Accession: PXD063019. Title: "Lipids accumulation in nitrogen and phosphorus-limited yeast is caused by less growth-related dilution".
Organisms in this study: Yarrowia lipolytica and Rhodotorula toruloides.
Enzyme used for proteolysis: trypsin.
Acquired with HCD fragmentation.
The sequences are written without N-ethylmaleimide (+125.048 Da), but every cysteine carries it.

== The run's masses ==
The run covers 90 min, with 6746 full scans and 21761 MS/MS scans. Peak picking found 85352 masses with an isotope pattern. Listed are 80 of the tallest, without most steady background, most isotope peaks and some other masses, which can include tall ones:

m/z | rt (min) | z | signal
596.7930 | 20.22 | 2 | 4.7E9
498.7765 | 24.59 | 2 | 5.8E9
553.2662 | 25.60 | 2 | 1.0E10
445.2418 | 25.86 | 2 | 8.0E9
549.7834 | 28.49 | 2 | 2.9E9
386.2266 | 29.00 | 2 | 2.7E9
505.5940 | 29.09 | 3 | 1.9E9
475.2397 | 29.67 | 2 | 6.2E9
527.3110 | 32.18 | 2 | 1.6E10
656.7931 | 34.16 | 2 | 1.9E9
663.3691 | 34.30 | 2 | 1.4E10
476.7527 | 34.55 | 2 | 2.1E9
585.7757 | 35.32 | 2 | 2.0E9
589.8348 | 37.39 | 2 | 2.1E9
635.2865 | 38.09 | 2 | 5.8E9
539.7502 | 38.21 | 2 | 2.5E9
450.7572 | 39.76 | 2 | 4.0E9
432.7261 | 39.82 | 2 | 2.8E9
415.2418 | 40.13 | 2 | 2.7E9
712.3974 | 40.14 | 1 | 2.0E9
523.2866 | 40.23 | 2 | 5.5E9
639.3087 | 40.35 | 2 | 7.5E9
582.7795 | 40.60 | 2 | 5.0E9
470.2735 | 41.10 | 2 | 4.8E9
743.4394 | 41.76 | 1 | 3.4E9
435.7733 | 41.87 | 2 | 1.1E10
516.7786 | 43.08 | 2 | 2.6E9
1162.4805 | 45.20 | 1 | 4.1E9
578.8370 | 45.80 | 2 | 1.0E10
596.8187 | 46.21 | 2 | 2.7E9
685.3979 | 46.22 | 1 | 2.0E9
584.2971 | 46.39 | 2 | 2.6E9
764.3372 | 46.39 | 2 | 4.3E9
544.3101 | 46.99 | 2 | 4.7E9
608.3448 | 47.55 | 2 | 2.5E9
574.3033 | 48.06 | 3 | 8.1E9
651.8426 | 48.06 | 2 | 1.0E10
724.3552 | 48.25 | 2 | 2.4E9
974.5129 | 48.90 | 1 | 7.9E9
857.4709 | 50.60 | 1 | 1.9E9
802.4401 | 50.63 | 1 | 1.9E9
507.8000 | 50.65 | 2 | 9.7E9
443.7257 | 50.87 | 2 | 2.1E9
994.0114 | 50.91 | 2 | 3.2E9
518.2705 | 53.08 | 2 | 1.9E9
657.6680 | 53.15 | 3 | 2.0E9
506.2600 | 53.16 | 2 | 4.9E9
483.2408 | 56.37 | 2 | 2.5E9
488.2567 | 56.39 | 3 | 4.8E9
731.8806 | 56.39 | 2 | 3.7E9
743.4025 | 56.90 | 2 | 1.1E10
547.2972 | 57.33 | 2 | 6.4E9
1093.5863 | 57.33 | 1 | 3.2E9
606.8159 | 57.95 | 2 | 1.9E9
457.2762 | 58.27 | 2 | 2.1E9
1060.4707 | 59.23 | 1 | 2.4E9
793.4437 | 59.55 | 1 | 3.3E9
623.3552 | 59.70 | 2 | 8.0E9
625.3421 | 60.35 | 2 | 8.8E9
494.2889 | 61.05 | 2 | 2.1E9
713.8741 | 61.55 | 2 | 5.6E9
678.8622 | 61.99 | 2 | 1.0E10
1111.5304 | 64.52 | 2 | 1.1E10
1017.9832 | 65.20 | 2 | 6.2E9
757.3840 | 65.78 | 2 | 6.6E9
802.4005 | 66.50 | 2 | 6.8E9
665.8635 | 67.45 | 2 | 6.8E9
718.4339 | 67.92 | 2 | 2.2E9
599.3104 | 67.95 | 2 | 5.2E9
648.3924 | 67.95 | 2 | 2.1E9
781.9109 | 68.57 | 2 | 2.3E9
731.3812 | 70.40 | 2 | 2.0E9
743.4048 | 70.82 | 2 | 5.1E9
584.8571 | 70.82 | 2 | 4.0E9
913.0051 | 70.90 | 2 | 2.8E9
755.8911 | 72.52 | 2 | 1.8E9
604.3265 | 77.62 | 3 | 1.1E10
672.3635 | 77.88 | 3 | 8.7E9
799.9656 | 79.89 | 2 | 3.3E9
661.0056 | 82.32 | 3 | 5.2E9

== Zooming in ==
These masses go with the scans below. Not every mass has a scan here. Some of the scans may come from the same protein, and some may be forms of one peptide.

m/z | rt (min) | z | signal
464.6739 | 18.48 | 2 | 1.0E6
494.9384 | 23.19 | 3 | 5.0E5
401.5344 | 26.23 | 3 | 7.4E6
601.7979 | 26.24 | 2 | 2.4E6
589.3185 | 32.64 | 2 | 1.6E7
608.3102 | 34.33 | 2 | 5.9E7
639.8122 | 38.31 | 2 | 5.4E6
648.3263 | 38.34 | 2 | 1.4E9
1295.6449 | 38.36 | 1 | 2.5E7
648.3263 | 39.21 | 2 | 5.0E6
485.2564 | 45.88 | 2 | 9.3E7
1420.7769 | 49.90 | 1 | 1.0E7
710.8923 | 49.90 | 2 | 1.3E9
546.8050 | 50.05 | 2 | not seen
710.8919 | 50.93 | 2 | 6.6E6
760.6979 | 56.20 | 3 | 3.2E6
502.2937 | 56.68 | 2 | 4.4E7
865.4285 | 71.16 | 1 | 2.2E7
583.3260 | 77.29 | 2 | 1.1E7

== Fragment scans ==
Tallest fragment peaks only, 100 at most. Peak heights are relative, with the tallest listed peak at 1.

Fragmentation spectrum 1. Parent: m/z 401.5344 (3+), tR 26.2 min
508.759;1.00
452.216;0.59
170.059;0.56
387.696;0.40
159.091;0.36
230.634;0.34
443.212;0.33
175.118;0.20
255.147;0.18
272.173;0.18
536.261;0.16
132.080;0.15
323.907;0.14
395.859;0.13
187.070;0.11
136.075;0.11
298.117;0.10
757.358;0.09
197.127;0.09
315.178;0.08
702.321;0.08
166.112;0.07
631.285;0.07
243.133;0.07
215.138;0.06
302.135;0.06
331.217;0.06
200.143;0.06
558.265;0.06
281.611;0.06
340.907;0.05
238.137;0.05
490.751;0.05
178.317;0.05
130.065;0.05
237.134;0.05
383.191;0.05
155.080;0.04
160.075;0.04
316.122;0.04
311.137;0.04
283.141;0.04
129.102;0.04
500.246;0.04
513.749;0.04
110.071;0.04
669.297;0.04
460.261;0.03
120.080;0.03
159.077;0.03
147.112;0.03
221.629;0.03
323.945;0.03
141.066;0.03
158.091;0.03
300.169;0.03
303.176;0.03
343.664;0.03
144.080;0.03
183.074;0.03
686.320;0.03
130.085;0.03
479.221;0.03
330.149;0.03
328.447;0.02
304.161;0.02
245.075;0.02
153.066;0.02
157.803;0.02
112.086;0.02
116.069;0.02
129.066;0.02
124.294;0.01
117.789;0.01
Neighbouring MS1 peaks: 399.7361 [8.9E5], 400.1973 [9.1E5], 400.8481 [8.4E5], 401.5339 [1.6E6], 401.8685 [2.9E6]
Suggested sequence: WLEAQDERR (strong, 95%)
Explained peaks: 508.759 is y8^2+; 452.216 is y7^2+; 387.696 is y6^2+; 159.091 is imm. W; 230.634 is y3^2+; 443.212 is y7-H2O^2+; 175.118 is y1; 272.173 is a2; 395.859 is parent-NH3^3+; 757.358 is y6-NH3; 166.112 is y2^2+; 243.133 is int(LE); 215.138 is int(LE-CO); 331.217 is y2; 558.265 is y4-NH3; 500.246 is b4; 460.261 is y3; 221.629 is y3-H2O^2+; 158.091 is y1-NH3; 300.169 is b2; 343.664 is y5-NH3^2+; 686.320 is y5-NH3; 245.075 is int(DE); 112.086 is imm. R-NH3

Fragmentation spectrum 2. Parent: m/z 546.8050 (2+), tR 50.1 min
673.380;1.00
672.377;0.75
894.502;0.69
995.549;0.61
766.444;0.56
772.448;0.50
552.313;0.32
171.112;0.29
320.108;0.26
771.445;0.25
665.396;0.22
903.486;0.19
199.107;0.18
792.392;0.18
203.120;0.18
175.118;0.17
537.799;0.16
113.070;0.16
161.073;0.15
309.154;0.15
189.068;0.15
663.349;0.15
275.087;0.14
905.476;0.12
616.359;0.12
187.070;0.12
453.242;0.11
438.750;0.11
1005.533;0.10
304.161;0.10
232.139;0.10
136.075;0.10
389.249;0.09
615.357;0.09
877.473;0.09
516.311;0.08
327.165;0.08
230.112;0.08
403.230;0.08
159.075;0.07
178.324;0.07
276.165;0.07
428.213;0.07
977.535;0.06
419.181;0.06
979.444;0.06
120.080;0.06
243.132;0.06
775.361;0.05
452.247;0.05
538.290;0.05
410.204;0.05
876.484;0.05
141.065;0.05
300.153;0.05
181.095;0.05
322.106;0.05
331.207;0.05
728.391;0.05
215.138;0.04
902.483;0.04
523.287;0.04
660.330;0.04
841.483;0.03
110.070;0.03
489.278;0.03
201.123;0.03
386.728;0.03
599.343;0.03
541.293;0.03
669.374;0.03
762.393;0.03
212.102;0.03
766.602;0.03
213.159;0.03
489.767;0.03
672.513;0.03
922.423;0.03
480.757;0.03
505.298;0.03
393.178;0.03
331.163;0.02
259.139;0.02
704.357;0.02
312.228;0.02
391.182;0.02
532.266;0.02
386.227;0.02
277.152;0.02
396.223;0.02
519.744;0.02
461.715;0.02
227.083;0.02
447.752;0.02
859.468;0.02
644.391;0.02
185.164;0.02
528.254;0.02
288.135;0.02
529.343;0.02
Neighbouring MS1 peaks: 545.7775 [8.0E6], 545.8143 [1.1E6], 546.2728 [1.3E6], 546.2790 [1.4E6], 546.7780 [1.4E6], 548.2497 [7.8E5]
Suggested sequence: PTQTLYITR (very strong, 99%)
Explained peaks: 894.502 is y7; 995.549 is y8; 766.444 is y6; 552.313 is y4; 171.112 is a2; 665.396 is y5; 199.107 is b2; 175.118 is y1; 537.799 is parent-H2O^2+; 309.154 is b3-H2O; 438.750 is y7-H2O^2+; 136.075 is imm. Y; 389.249 is y3; 877.473 is y7-NH3; 327.165 is b3; 276.165 is y2; 428.213 is b4; 977.535 is y8-H2O; 538.290 is parent-NH3^2+; 410.204 is b4-H2O; 876.484 is y7-H2O; 181.095 is b2-H2O; 523.287 is b5-H2O; 541.293 is b5; 489.767 is y8-NH3^2+; 259.139 is y2-NH3; 704.357 is b6; 447.752 is y7^2+

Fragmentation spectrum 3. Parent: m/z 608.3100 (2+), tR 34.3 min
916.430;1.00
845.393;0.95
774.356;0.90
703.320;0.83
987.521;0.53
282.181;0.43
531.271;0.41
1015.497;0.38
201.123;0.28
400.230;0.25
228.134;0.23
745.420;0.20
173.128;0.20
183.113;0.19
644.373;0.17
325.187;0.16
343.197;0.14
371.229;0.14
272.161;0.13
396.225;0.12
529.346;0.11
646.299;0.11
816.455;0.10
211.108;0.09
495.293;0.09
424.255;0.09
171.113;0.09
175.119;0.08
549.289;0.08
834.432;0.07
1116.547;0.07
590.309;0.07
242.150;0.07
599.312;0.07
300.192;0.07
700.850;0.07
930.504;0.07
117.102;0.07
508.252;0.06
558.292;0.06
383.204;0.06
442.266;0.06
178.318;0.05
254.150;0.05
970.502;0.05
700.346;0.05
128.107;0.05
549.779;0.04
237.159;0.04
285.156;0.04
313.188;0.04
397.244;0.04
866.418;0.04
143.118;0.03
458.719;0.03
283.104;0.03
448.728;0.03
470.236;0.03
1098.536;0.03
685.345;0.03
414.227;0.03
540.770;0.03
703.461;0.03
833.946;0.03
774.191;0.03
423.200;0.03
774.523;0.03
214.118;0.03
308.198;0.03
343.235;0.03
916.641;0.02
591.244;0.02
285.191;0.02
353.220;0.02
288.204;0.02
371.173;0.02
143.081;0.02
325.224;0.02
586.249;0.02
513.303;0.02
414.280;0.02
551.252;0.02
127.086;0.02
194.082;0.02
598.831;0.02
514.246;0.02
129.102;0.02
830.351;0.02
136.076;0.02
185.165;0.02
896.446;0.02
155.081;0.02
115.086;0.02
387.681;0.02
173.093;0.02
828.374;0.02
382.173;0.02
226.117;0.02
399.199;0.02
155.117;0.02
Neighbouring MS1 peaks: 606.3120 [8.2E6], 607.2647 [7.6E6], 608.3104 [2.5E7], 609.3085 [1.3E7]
Suggested sequence: VTVAAAGDMPQR (very strong, 99%)
Explained peaks: 916.430 is y9; 845.393 is y8; 774.356 is y7; 703.320 is y6; 282.181 is b3-H2O; 531.271 is y4; 1015.497 is y10; 201.123 is b2; 400.230 is y3; 173.128 is a2; 183.113 is b2-H2O; 343.197 is int(TVAA); 371.229 is b4; 272.161 is int(TVA); 646.299 is y5; 495.293 is b6-H2O; 424.255 is b5-H2O; 171.113 is int(VA); 175.119 is y1; 1116.547 is y11; 242.150 is int(VAA); 599.312 is parent-H2O^2+; 300.192 is b3; 508.252 is y10^2+; 383.204 is y3-NH3; 442.266 is b5; 254.150 is int(TVA-H2O); 313.188 is int(VAAA); 143.118 is int(VA-CO); 458.719 is y9^2+; 1098.536 is y11-H2O; 685.345 is b8; 423.200 is y8^2+; 214.118 is int(AAA); 343.235 is a4; 353.220 is b4-H2O; 143.081 is int(AA); 513.303 is b6; 514.246 is y4-NH3; 115.086 is int(AA-CO); 387.681 is y7^2+; 828.374 is y8-NH3; 226.117 is int(PQ)

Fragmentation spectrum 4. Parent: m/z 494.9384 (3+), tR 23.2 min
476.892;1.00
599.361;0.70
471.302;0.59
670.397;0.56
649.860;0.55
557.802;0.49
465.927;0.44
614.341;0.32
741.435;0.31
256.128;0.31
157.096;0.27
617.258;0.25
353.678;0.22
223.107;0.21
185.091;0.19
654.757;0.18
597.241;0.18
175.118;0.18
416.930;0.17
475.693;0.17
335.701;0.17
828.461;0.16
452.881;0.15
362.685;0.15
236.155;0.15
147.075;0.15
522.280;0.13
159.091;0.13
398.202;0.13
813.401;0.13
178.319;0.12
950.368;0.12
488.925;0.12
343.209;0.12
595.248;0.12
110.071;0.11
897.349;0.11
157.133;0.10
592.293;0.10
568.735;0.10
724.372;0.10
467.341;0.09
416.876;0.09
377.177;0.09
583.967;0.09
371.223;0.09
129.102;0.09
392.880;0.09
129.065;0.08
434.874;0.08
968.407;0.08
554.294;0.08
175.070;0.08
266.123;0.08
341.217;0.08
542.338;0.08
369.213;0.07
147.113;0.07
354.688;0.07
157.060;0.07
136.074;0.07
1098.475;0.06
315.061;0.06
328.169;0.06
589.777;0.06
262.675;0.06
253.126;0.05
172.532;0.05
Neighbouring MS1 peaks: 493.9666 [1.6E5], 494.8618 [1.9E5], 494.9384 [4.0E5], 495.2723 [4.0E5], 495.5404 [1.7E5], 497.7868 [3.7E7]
Suggested sequence: SPALANTSAAGAPARK (very strong, 99%)
Explained peaks: 599.361 is y6; 471.302 is y4; 670.397 is y7; 649.860 is y14^2+; 557.802 is y12^2+; 465.927 is y15^3+; 614.341 is y13^2+; 741.435 is y8; 256.128 is b3; 157.096 is a2; 185.091 is b2; 335.701 is y7^2+; 828.461 is y9; 236.155 is y4^2+; 522.280 is y11^2+; 813.401 is b9; 371.223 is y8^2+; 129.102 is y1-H2O; 129.065 is int(AG); 554.294 is b6; 341.217 is a4; 542.338 is y5; 369.213 is b4; 147.113 is y1

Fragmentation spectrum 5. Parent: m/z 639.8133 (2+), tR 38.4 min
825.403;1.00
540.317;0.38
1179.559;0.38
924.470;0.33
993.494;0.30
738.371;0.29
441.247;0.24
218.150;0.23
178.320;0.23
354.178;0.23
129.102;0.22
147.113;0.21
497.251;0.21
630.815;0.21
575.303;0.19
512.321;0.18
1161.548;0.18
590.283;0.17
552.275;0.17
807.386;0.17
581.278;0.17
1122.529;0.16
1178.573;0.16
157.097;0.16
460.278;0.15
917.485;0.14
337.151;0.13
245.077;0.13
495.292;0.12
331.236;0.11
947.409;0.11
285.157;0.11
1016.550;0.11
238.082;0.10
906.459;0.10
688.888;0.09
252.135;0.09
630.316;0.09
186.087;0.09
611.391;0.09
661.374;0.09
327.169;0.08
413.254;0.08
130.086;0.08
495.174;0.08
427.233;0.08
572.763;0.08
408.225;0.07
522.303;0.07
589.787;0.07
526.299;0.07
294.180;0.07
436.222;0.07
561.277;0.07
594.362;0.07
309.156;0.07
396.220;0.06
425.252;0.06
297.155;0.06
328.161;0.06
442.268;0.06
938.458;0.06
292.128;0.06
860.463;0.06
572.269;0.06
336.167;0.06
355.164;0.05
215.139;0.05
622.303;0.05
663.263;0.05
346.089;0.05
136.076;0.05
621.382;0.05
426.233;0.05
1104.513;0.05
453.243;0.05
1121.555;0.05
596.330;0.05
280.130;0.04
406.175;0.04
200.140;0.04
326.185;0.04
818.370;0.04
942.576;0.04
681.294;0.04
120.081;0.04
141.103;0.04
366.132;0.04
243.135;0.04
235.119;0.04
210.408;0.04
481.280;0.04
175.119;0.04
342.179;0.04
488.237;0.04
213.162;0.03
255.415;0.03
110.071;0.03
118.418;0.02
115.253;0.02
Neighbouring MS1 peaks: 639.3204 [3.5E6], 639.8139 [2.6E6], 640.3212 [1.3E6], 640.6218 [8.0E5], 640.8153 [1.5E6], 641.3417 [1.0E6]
Suggested sequence: VGQ[Ammonia-loss]SVSYDEIAK (weak, 60%) / something else (weak, 40%)
Explained peaks: 825.403 is y7; 1179.559 is y11; 924.470 is y8; 993.494 is y9-H2O; 738.371 is y6; 218.150 is y2; 129.102 is a2; 147.113 is y1; 497.251 is y9-H2O^2+; 630.815 is parent-H2O^2+; 575.303 is y5; 1161.548 is y11-H2O; 590.283 is y11^2+; 807.386 is y7-H2O; 581.278 is y11-H2O^2+; 1122.529 is y10; 157.097 is b2; 460.278 is y4; 337.151 is b4-H2O; 245.077 is int(DE); 331.236 is y3; 906.459 is y8-H2O; 327.169 is a4; 130.086 is y1-NH3; 495.174 is int(SYDE); 436.222 is b5-H2O; 442.268 is y4-H2O; 355.164 is b4; 215.139 is int(EI-CO); 136.076 is imm. Y; 1104.513 is y10-H2O; 200.140 is y2-H2O; 366.132 is int(SYD); 243.135 is int(EI)

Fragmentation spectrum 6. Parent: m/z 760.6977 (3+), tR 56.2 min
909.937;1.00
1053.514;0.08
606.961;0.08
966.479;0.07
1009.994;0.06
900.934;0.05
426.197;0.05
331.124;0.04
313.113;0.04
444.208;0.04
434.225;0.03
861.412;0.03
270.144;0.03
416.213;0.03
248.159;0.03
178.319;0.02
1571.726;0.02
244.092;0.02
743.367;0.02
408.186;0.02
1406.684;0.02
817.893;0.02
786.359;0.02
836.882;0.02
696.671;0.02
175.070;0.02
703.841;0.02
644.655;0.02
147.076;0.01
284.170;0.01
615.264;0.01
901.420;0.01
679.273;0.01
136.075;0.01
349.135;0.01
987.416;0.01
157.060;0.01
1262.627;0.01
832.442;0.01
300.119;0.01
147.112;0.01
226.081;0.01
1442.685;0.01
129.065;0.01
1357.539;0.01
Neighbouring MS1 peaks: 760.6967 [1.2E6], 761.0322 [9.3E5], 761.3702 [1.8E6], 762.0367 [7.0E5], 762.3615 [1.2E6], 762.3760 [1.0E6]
Suggested sequence: SSSSLPSDLGSSDLDRDALETK (very strong, 99%)
Explained peaks: 909.937 is y17^2+; 1053.514 is y20^2+; 966.479 is y18^2+; 1009.994 is y19^2+; 900.934 is y17-H2O^2+; 331.124 is b4-H2O; 444.208 is b5-H2O; 861.412 is y16^2+; 248.159 is y2; 244.092 is b3-H2O; 1406.684 is y13; 817.893 is y15^2+; 175.070 is b2; 703.841 is y13^2+; 147.076 is a2; 901.420 is y17-NH3^2+; 349.135 is b4; 157.060 is b2-H2O; 1262.627 is y11; 832.442 is y7; 300.119 is int(PSD); 147.112 is y1

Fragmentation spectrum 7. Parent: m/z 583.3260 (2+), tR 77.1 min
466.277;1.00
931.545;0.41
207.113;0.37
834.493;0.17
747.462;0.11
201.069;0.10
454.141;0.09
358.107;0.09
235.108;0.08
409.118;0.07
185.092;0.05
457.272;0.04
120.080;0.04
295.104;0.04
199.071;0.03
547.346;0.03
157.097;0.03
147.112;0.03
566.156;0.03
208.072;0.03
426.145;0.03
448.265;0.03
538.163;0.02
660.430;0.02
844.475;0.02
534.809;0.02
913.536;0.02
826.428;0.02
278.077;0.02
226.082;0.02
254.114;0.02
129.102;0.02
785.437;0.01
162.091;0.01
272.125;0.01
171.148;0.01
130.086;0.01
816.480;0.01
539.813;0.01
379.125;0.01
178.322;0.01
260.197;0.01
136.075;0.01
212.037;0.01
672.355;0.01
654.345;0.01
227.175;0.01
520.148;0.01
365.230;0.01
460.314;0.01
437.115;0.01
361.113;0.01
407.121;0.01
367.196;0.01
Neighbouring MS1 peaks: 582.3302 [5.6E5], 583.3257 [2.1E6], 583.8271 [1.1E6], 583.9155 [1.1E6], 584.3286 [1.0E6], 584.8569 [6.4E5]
Suggested sequence: SFPSSLSSLLK (very strong, 99%)
Explained peaks: 466.277 is y9^2+; 931.545 is y9; 207.113 is a2; 834.493 is y8; 747.462 is y7; 235.108 is b2; 185.092 is int(PS); 457.272 is y9-H2O^2+; 120.080 is imm. F; 547.346 is y5; 157.097 is int(PS-CO); 147.112 is y1; 660.430 is y6; 913.536 is y9-H2O; 254.114 is int(PSS-H2O); 129.102 is y1-H2O; 272.125 is int(PSS); 130.086 is y1-NH3; 816.480 is y8-H2O; 539.813 is y10^2+; 260.197 is y2; 227.175 is int(LL); 365.230 is y7-H2O^2+; 460.314 is y4

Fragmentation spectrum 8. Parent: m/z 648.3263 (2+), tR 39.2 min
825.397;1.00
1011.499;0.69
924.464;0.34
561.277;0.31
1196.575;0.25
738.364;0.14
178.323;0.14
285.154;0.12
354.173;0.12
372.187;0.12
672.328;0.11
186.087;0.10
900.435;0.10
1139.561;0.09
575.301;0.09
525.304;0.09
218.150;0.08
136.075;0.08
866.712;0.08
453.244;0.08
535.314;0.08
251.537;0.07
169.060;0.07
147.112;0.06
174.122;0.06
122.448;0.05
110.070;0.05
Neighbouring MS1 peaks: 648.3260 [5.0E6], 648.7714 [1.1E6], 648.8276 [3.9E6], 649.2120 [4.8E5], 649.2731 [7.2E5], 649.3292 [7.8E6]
Suggested sequence: VGQSVSYDEIAK (very strong, 99%)
Explained peaks: 825.397 is y7; 1011.499 is y9; 924.464 is y8; 561.277 is y10-H2O^2+; 1196.575 is y11; 738.364 is y6; 285.154 is b3; 354.173 is b4-H2O; 372.187 is b4; 186.087 is int(GQ); 1139.561 is y10; 575.301 is y5; 218.150 is y2; 136.075 is imm. Y; 453.244 is b5-H2O; 147.112 is y1

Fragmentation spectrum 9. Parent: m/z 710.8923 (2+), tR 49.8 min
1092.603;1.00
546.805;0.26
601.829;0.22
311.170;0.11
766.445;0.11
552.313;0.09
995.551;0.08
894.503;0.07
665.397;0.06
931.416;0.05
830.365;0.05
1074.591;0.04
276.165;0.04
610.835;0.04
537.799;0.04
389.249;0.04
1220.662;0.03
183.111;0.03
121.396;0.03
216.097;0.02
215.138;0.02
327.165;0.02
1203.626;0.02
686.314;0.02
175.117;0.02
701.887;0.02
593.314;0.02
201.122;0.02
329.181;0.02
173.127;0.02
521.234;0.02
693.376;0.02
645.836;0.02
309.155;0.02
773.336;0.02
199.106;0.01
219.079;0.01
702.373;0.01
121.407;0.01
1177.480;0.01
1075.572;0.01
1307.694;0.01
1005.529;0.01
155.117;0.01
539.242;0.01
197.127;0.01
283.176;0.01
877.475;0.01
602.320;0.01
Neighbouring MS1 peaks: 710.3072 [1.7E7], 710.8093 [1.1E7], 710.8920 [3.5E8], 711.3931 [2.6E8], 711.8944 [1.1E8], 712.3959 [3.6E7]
Relative to scan 2, the neutral mass is about 328.17 Da heavier. Recurring here: scan 2's y1, y2, y3, y4, y5, y6, y7 and y8.
Suggested sequence: LSQPTQTLYITR (very strong, 99%)
Explained peaks: 1092.603 is y9; 546.805 is y9^2+; 601.829 is y10-H2O^2+; 311.170 is b3-H2O; 766.445 is y6; 552.313 is y4; 995.551 is y8; 894.503 is y7; 665.397 is y5; 1074.591 is y9-H2O; 276.165 is y2; 610.835 is y10^2+; 537.799 is y9-H2O^2+; 389.249 is y3; 1220.662 is y10; 183.111 is b2-H2O; 216.097 is int(SQ); 215.138 is int(TL); 327.165 is int(QPT); 1203.626 is y10-NH3; 175.117 is y1; 701.887 is parent-H2O^2+; 201.122 is b2; 329.181 is b3; 173.127 is a2; 645.836 is y11-NH3^2+; 309.155 is int(QPT-H2O); 199.106 is int(PT); 702.373 is parent-NH3^2+; 1075.572 is y9-NH3; 1307.694 is y11; 197.127 is int(TL-H2O); 877.475 is y7-NH3; 602.320 is y10-NH3^2+

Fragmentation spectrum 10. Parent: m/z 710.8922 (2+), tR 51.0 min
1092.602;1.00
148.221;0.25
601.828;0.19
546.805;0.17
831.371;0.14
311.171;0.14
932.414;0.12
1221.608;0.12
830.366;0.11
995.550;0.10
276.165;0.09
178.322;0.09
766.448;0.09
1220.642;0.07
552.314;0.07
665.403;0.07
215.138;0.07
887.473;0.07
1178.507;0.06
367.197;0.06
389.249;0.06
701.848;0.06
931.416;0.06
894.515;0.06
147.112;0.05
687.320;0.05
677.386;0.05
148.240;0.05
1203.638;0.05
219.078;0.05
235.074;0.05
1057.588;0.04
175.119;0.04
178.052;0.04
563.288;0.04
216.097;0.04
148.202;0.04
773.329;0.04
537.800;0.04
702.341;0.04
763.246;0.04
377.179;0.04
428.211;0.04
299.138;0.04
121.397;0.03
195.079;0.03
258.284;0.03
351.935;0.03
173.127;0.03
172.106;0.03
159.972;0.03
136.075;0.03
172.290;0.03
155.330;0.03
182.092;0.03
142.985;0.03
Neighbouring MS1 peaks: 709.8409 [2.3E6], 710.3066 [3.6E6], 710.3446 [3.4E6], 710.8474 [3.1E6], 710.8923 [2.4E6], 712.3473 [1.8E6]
The same precursor as scan 9. Recurring here: that scan's y4, y5, y6, y7, y8, y9, y9^2+ and y10.
Suggested sequence: LSQPTQTLYITR (very strong, 99%)
Explained peaks: 1092.602 is y9; 601.828 is y10-H2O^2+; 546.805 is y9^2+; 311.171 is b3-H2O; 995.550 is y8; 276.165 is y2; 766.448 is y6; 1220.642 is y10; 552.314 is y4; 665.403 is y5; 215.138 is int(TL); 389.249 is y3; 894.515 is y7; 1203.638 is y10-NH3; 175.119 is y1; 216.097 is int(SQ); 537.800 is y9-H2O^2+; 428.211 is int(PTQT); 173.127 is a2; 136.075 is imm. Y

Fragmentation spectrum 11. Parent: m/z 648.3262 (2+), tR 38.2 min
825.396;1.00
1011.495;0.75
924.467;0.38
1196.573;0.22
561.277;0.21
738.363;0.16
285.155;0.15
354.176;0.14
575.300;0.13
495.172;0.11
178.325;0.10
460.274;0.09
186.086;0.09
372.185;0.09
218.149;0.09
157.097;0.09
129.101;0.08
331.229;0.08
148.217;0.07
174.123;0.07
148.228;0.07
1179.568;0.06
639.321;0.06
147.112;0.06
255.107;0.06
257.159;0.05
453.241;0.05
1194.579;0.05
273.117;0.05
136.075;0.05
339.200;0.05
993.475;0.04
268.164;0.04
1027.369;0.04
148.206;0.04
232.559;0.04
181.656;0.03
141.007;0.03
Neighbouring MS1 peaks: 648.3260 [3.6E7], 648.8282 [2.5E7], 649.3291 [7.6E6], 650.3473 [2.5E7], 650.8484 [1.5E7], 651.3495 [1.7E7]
Same precursor as scan 8. Recurring here: scan 8's y1, y2, y5, y6, y7, y8, y9 and y11.
Suggested sequence: VGQSVSYDEIAK (very strong, 99%)
Explained peaks: 825.396 is y7; 1011.495 is y9; 924.467 is y8; 1196.573 is y11; 561.277 is y10-H2O^2+; 738.363 is y6; 285.155 is b3; 354.176 is b4-H2O; 575.300 is y5; 495.172 is int(SYDE); 460.274 is y4; 186.086 is int(GQ); 372.185 is b4; 218.149 is y2; 157.097 is b2; 129.101 is a2; 331.229 is y3; 639.321 is parent-H2O^2+; 147.112 is y1; 255.107 is int(GQS-H2O); 257.159 is a3; 453.241 is b5-H2O; 273.117 is int(GQS); 136.075 is imm. Y; 993.475 is y9-H2O

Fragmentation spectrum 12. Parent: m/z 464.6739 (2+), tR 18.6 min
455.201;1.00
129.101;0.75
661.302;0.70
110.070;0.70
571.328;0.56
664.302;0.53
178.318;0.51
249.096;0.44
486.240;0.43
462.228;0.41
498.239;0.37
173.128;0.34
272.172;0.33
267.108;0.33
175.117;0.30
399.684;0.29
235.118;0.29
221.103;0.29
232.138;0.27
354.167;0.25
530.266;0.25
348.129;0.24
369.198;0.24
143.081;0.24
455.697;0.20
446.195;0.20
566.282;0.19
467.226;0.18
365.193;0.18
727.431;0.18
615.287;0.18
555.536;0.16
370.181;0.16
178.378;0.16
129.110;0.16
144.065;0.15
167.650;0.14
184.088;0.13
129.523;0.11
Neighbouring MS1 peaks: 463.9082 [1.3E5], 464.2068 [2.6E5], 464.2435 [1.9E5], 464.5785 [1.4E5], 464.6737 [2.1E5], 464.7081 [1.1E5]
Suggested sequence: unidentified

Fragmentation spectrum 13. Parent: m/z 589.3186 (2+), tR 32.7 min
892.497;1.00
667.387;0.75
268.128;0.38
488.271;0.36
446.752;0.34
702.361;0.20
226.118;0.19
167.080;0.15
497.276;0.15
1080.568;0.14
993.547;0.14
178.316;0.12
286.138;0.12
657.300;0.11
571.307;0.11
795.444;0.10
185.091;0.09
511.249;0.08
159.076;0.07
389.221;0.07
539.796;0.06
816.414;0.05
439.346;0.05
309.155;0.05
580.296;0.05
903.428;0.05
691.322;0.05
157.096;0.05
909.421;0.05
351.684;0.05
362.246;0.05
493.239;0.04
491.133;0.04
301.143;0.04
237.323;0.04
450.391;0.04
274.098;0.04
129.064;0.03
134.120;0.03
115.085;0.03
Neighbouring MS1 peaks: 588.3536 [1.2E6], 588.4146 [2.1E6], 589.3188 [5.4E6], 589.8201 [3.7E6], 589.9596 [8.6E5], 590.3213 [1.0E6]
Suggested sequence: PSTPQPLNAPR (very strong, 99%)
Explained peaks: 892.497 is y8; 667.387 is y6; 268.128 is b3-H2O; 488.271 is y9-H2O^2+; 446.752 is y8^2+; 226.118 is int(PQ); 167.080 is b2-H2O; 497.276 is y9^2+; 1080.568 is y10; 993.547 is y9; 286.138 is b3; 795.444 is y7; 185.091 is b2; 511.249 is b5; 157.096 is a2; 493.239 is b5-H2O

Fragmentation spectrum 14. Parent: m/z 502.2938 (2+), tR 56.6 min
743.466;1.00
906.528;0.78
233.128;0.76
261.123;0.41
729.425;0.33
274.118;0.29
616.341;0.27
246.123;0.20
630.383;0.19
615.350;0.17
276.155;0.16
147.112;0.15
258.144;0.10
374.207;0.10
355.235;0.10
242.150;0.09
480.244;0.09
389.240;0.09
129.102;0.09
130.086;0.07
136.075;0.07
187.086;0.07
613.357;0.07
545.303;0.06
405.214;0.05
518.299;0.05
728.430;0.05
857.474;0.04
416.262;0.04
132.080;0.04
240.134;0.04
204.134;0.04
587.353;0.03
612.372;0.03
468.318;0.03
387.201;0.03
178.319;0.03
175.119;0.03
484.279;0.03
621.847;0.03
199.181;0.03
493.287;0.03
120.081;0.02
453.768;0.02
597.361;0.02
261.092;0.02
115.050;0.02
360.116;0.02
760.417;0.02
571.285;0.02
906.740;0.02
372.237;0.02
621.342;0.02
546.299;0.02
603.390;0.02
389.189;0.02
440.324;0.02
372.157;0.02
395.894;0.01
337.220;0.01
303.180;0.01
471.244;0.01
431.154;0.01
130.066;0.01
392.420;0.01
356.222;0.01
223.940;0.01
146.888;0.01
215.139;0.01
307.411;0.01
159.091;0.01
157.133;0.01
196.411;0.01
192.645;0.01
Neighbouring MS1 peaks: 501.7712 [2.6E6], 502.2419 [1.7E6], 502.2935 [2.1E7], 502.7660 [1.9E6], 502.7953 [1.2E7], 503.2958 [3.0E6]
Suggested sequence: PYLQLIEK (very strong, 99%)
Explained peaks: 743.466 is y6; 906.528 is y7; 233.128 is a2; 261.123 is b2; 630.383 is y5; 615.350 is b5; 276.155 is y2; 147.112 is y1; 258.144 is y2-H2O; 374.207 is b3; 355.235 is int(LQL); 242.150 is int(LQ); 389.240 is y3; 129.102 is y1-H2O; 130.086 is y1-NH3; 136.075 is imm. Y; 613.357 is y5-NH3; 405.214 is int(YLQ); 518.299 is int(YLQL); 728.430 is b6; 857.474 is b7; 587.353 is a5; 612.372 is y5-H2O; 468.318 is int(LQLI); 484.279 is int(QLIE); 493.287 is parent-H2O^2+; 453.768 is y7^2+; 372.237 is y6^2+

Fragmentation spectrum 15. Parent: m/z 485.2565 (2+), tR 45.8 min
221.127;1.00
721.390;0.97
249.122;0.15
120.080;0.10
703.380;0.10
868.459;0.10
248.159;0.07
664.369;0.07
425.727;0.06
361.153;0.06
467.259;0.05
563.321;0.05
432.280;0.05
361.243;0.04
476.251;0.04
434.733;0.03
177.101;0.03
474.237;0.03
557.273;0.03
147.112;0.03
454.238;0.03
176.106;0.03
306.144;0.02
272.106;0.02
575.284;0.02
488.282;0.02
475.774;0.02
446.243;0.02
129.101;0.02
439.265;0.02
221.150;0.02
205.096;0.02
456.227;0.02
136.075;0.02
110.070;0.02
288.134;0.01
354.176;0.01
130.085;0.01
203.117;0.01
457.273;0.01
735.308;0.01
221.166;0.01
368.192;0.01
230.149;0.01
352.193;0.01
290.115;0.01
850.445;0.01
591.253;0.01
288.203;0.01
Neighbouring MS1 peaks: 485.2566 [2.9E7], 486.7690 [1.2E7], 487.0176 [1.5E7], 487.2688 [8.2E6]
Suggested sequence: TFGTMALTK (very strong, 99%)
Explained peaks: 221.127 is a2; 721.390 is y7; 249.122 is b2; 120.080 is imm. F; 703.380 is y7-H2O; 868.459 is y8; 248.159 is y2; 664.369 is y6; 425.727 is y8-H2O^2+; 361.153 is int(GTMA); 563.321 is y5; 432.280 is y4; 361.243 is y3; 476.251 is parent-H2O^2+; 434.733 is y8^2+; 177.101 is int(FG-CO); 147.112 is y1; 306.144 is b3; 272.106 is int(GTM-H2O); 129.101 is y1-H2O; 205.096 is int(FG); 288.134 is b3-H2O; 130.085 is y1-NH3; 230.149 is y2-H2O; 352.193 is y7-H2O^2+; 290.115 is int(GTM); 850.445 is y8-H2O; 591.253 is b6-H2O

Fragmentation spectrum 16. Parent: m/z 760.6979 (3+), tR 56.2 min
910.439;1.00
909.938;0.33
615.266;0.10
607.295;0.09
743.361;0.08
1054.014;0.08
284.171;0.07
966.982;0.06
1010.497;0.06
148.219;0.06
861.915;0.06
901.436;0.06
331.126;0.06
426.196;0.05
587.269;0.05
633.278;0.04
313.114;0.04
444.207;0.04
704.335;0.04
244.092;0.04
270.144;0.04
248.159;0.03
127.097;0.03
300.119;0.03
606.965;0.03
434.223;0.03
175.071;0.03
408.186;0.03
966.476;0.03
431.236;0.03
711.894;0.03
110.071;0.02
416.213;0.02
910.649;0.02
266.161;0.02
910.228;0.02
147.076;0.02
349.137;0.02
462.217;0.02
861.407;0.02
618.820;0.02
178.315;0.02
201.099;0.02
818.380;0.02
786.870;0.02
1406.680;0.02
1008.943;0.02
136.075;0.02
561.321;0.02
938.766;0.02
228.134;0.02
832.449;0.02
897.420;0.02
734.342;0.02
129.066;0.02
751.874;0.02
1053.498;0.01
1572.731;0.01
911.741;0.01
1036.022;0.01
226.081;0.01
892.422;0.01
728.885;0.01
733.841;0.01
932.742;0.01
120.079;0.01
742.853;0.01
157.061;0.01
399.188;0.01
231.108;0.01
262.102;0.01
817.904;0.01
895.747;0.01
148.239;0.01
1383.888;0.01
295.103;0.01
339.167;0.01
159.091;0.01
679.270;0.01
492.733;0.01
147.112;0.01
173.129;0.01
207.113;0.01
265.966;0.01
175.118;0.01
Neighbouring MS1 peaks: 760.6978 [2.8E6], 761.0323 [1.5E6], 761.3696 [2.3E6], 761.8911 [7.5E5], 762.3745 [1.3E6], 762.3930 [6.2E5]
Same precursor as scan 6 and at about the same time. Recurring here: scan 6's y2, y7, y13, y15^2+, y16^2+, y17^2+, y18^2+ and y20^2+.
Suggested sequence: SSSSLPSDLGSSDLDRDALETK (very strong, 99%)
Explained peaks: 909.938 is y17^2+; 901.436 is y17-NH3^2+; 331.126 is b4-H2O; 444.207 is b5-H2O; 244.092 is b3-H2O; 248.159 is y2; 300.119 is int(PSD); 434.223 is a5; 175.071 is b2; 966.476 is y18^2+; 147.076 is a2; 349.137 is b4; 462.217 is b5; 861.407 is y16^2+; 1406.680 is y13; 561.321 is y5; 832.449 is y7; 751.874 is y14-NH3^2+; 1053.498 is y20^2+; 157.061 is b2-H2O; 262.102 is b3; 817.904 is y15^2+; 147.112 is y1

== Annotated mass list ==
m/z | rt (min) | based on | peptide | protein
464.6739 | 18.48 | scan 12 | unassigned | -
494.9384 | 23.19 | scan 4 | SPALANTSAAGAPARK | Anticodon-binding domain-domain containing protein (A0A0K3CPV4)
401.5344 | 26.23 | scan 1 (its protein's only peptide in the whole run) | WLEAQDERR | Proteophosphoglycan 5 (A0A2T0A0E3) (rests on one peptide)
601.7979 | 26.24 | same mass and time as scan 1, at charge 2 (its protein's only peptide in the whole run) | WLEAQDERR | Proteophosphoglycan 5 (A0A2T0A0E3) (rests on one peptide)
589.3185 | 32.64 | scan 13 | PSTPQPLNAPR | Anticodon-binding domain-domain containing protein (A0A0K3CPV4)
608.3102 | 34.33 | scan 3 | VTVAAAGDMPQR | Anticodon-binding domain-domain containing protein (A0A0K3CPV4)
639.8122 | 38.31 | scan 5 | VGQ[Ammonia-loss]SVSYDEIAK (uncertain) | Proteophosphoglycan ppg4 (A0A2S9ZW92), if the peptide is right
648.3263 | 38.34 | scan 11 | VGQSVSYDEIAK | Proteophosphoglycan ppg4 (A0A2S9ZW92)
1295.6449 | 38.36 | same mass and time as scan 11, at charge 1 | VGQSVSYDEIAK | Proteophosphoglycan ppg4 (A0A2S9ZW92)
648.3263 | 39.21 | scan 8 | VGQSVSYDEIAK | Proteophosphoglycan ppg4 (A0A2S9ZW92)
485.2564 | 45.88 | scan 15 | TFGTMALTK | 4-aminobutyrate aminotransferase / (S)-3-amino-2-methylpropionate transaminase (A0A511KMD6)
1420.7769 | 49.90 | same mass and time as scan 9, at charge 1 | LSQPTQTLYITR | Proteophosphoglycan ppg4 (A0A2S9ZW92)
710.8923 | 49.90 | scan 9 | LSQPTQTLYITR | Proteophosphoglycan ppg4 (A0A2S9ZW92)
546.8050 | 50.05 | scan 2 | PTQTLYITR | Proteophosphoglycan ppg4 (A0A2S9ZW92)
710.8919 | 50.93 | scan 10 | LSQPTQTLYITR | Proteophosphoglycan ppg4 (A0A2S9ZW92)
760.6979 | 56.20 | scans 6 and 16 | SSSSLPSDLGSSDLDRDALETK | Proteophosphoglycan ppg4 (A0A2S9ZW92)
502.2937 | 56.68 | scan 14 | PYLQLIEK | 4-aminobutyrate aminotransferase / (S)-3-amino-2-methylpropionate transaminase (A0A511KMD6)
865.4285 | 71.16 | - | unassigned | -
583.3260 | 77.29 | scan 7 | SFPSSLSSLLK | Proteophosphoglycan ppg4 (A0A2S9ZW92)

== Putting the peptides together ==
- Scans 2, 6, 7, 8, 9, 10, 11 and 16: 5 peptides of Proteophosphoglycan ppg4 (AAT19DRAFT_11672, A0A2S9ZW92). These scans cover residues 304-314, 321-342, 356-367 and 400-411 of its 465 residues. Scan 5 may belong here too.
- Scans 3, 4 and 13: 3 peptides of Anticodon-binding domain-domain containing protein (FGENESH: predicted gene_9.423, A0A0K3CPV4). These scans cover residues 7-22, 53-64 and 91-101 of its 239 residues.
- Scans 14 and 15: 2 peptides of 4-aminobutyrate aminotransferase / (S)-3-amino-2-methylpropionate transaminase (Rt10032_c13g5053, A0A511KMD6). These scans cover residues 82-89 and 139-147 of its 442 residues.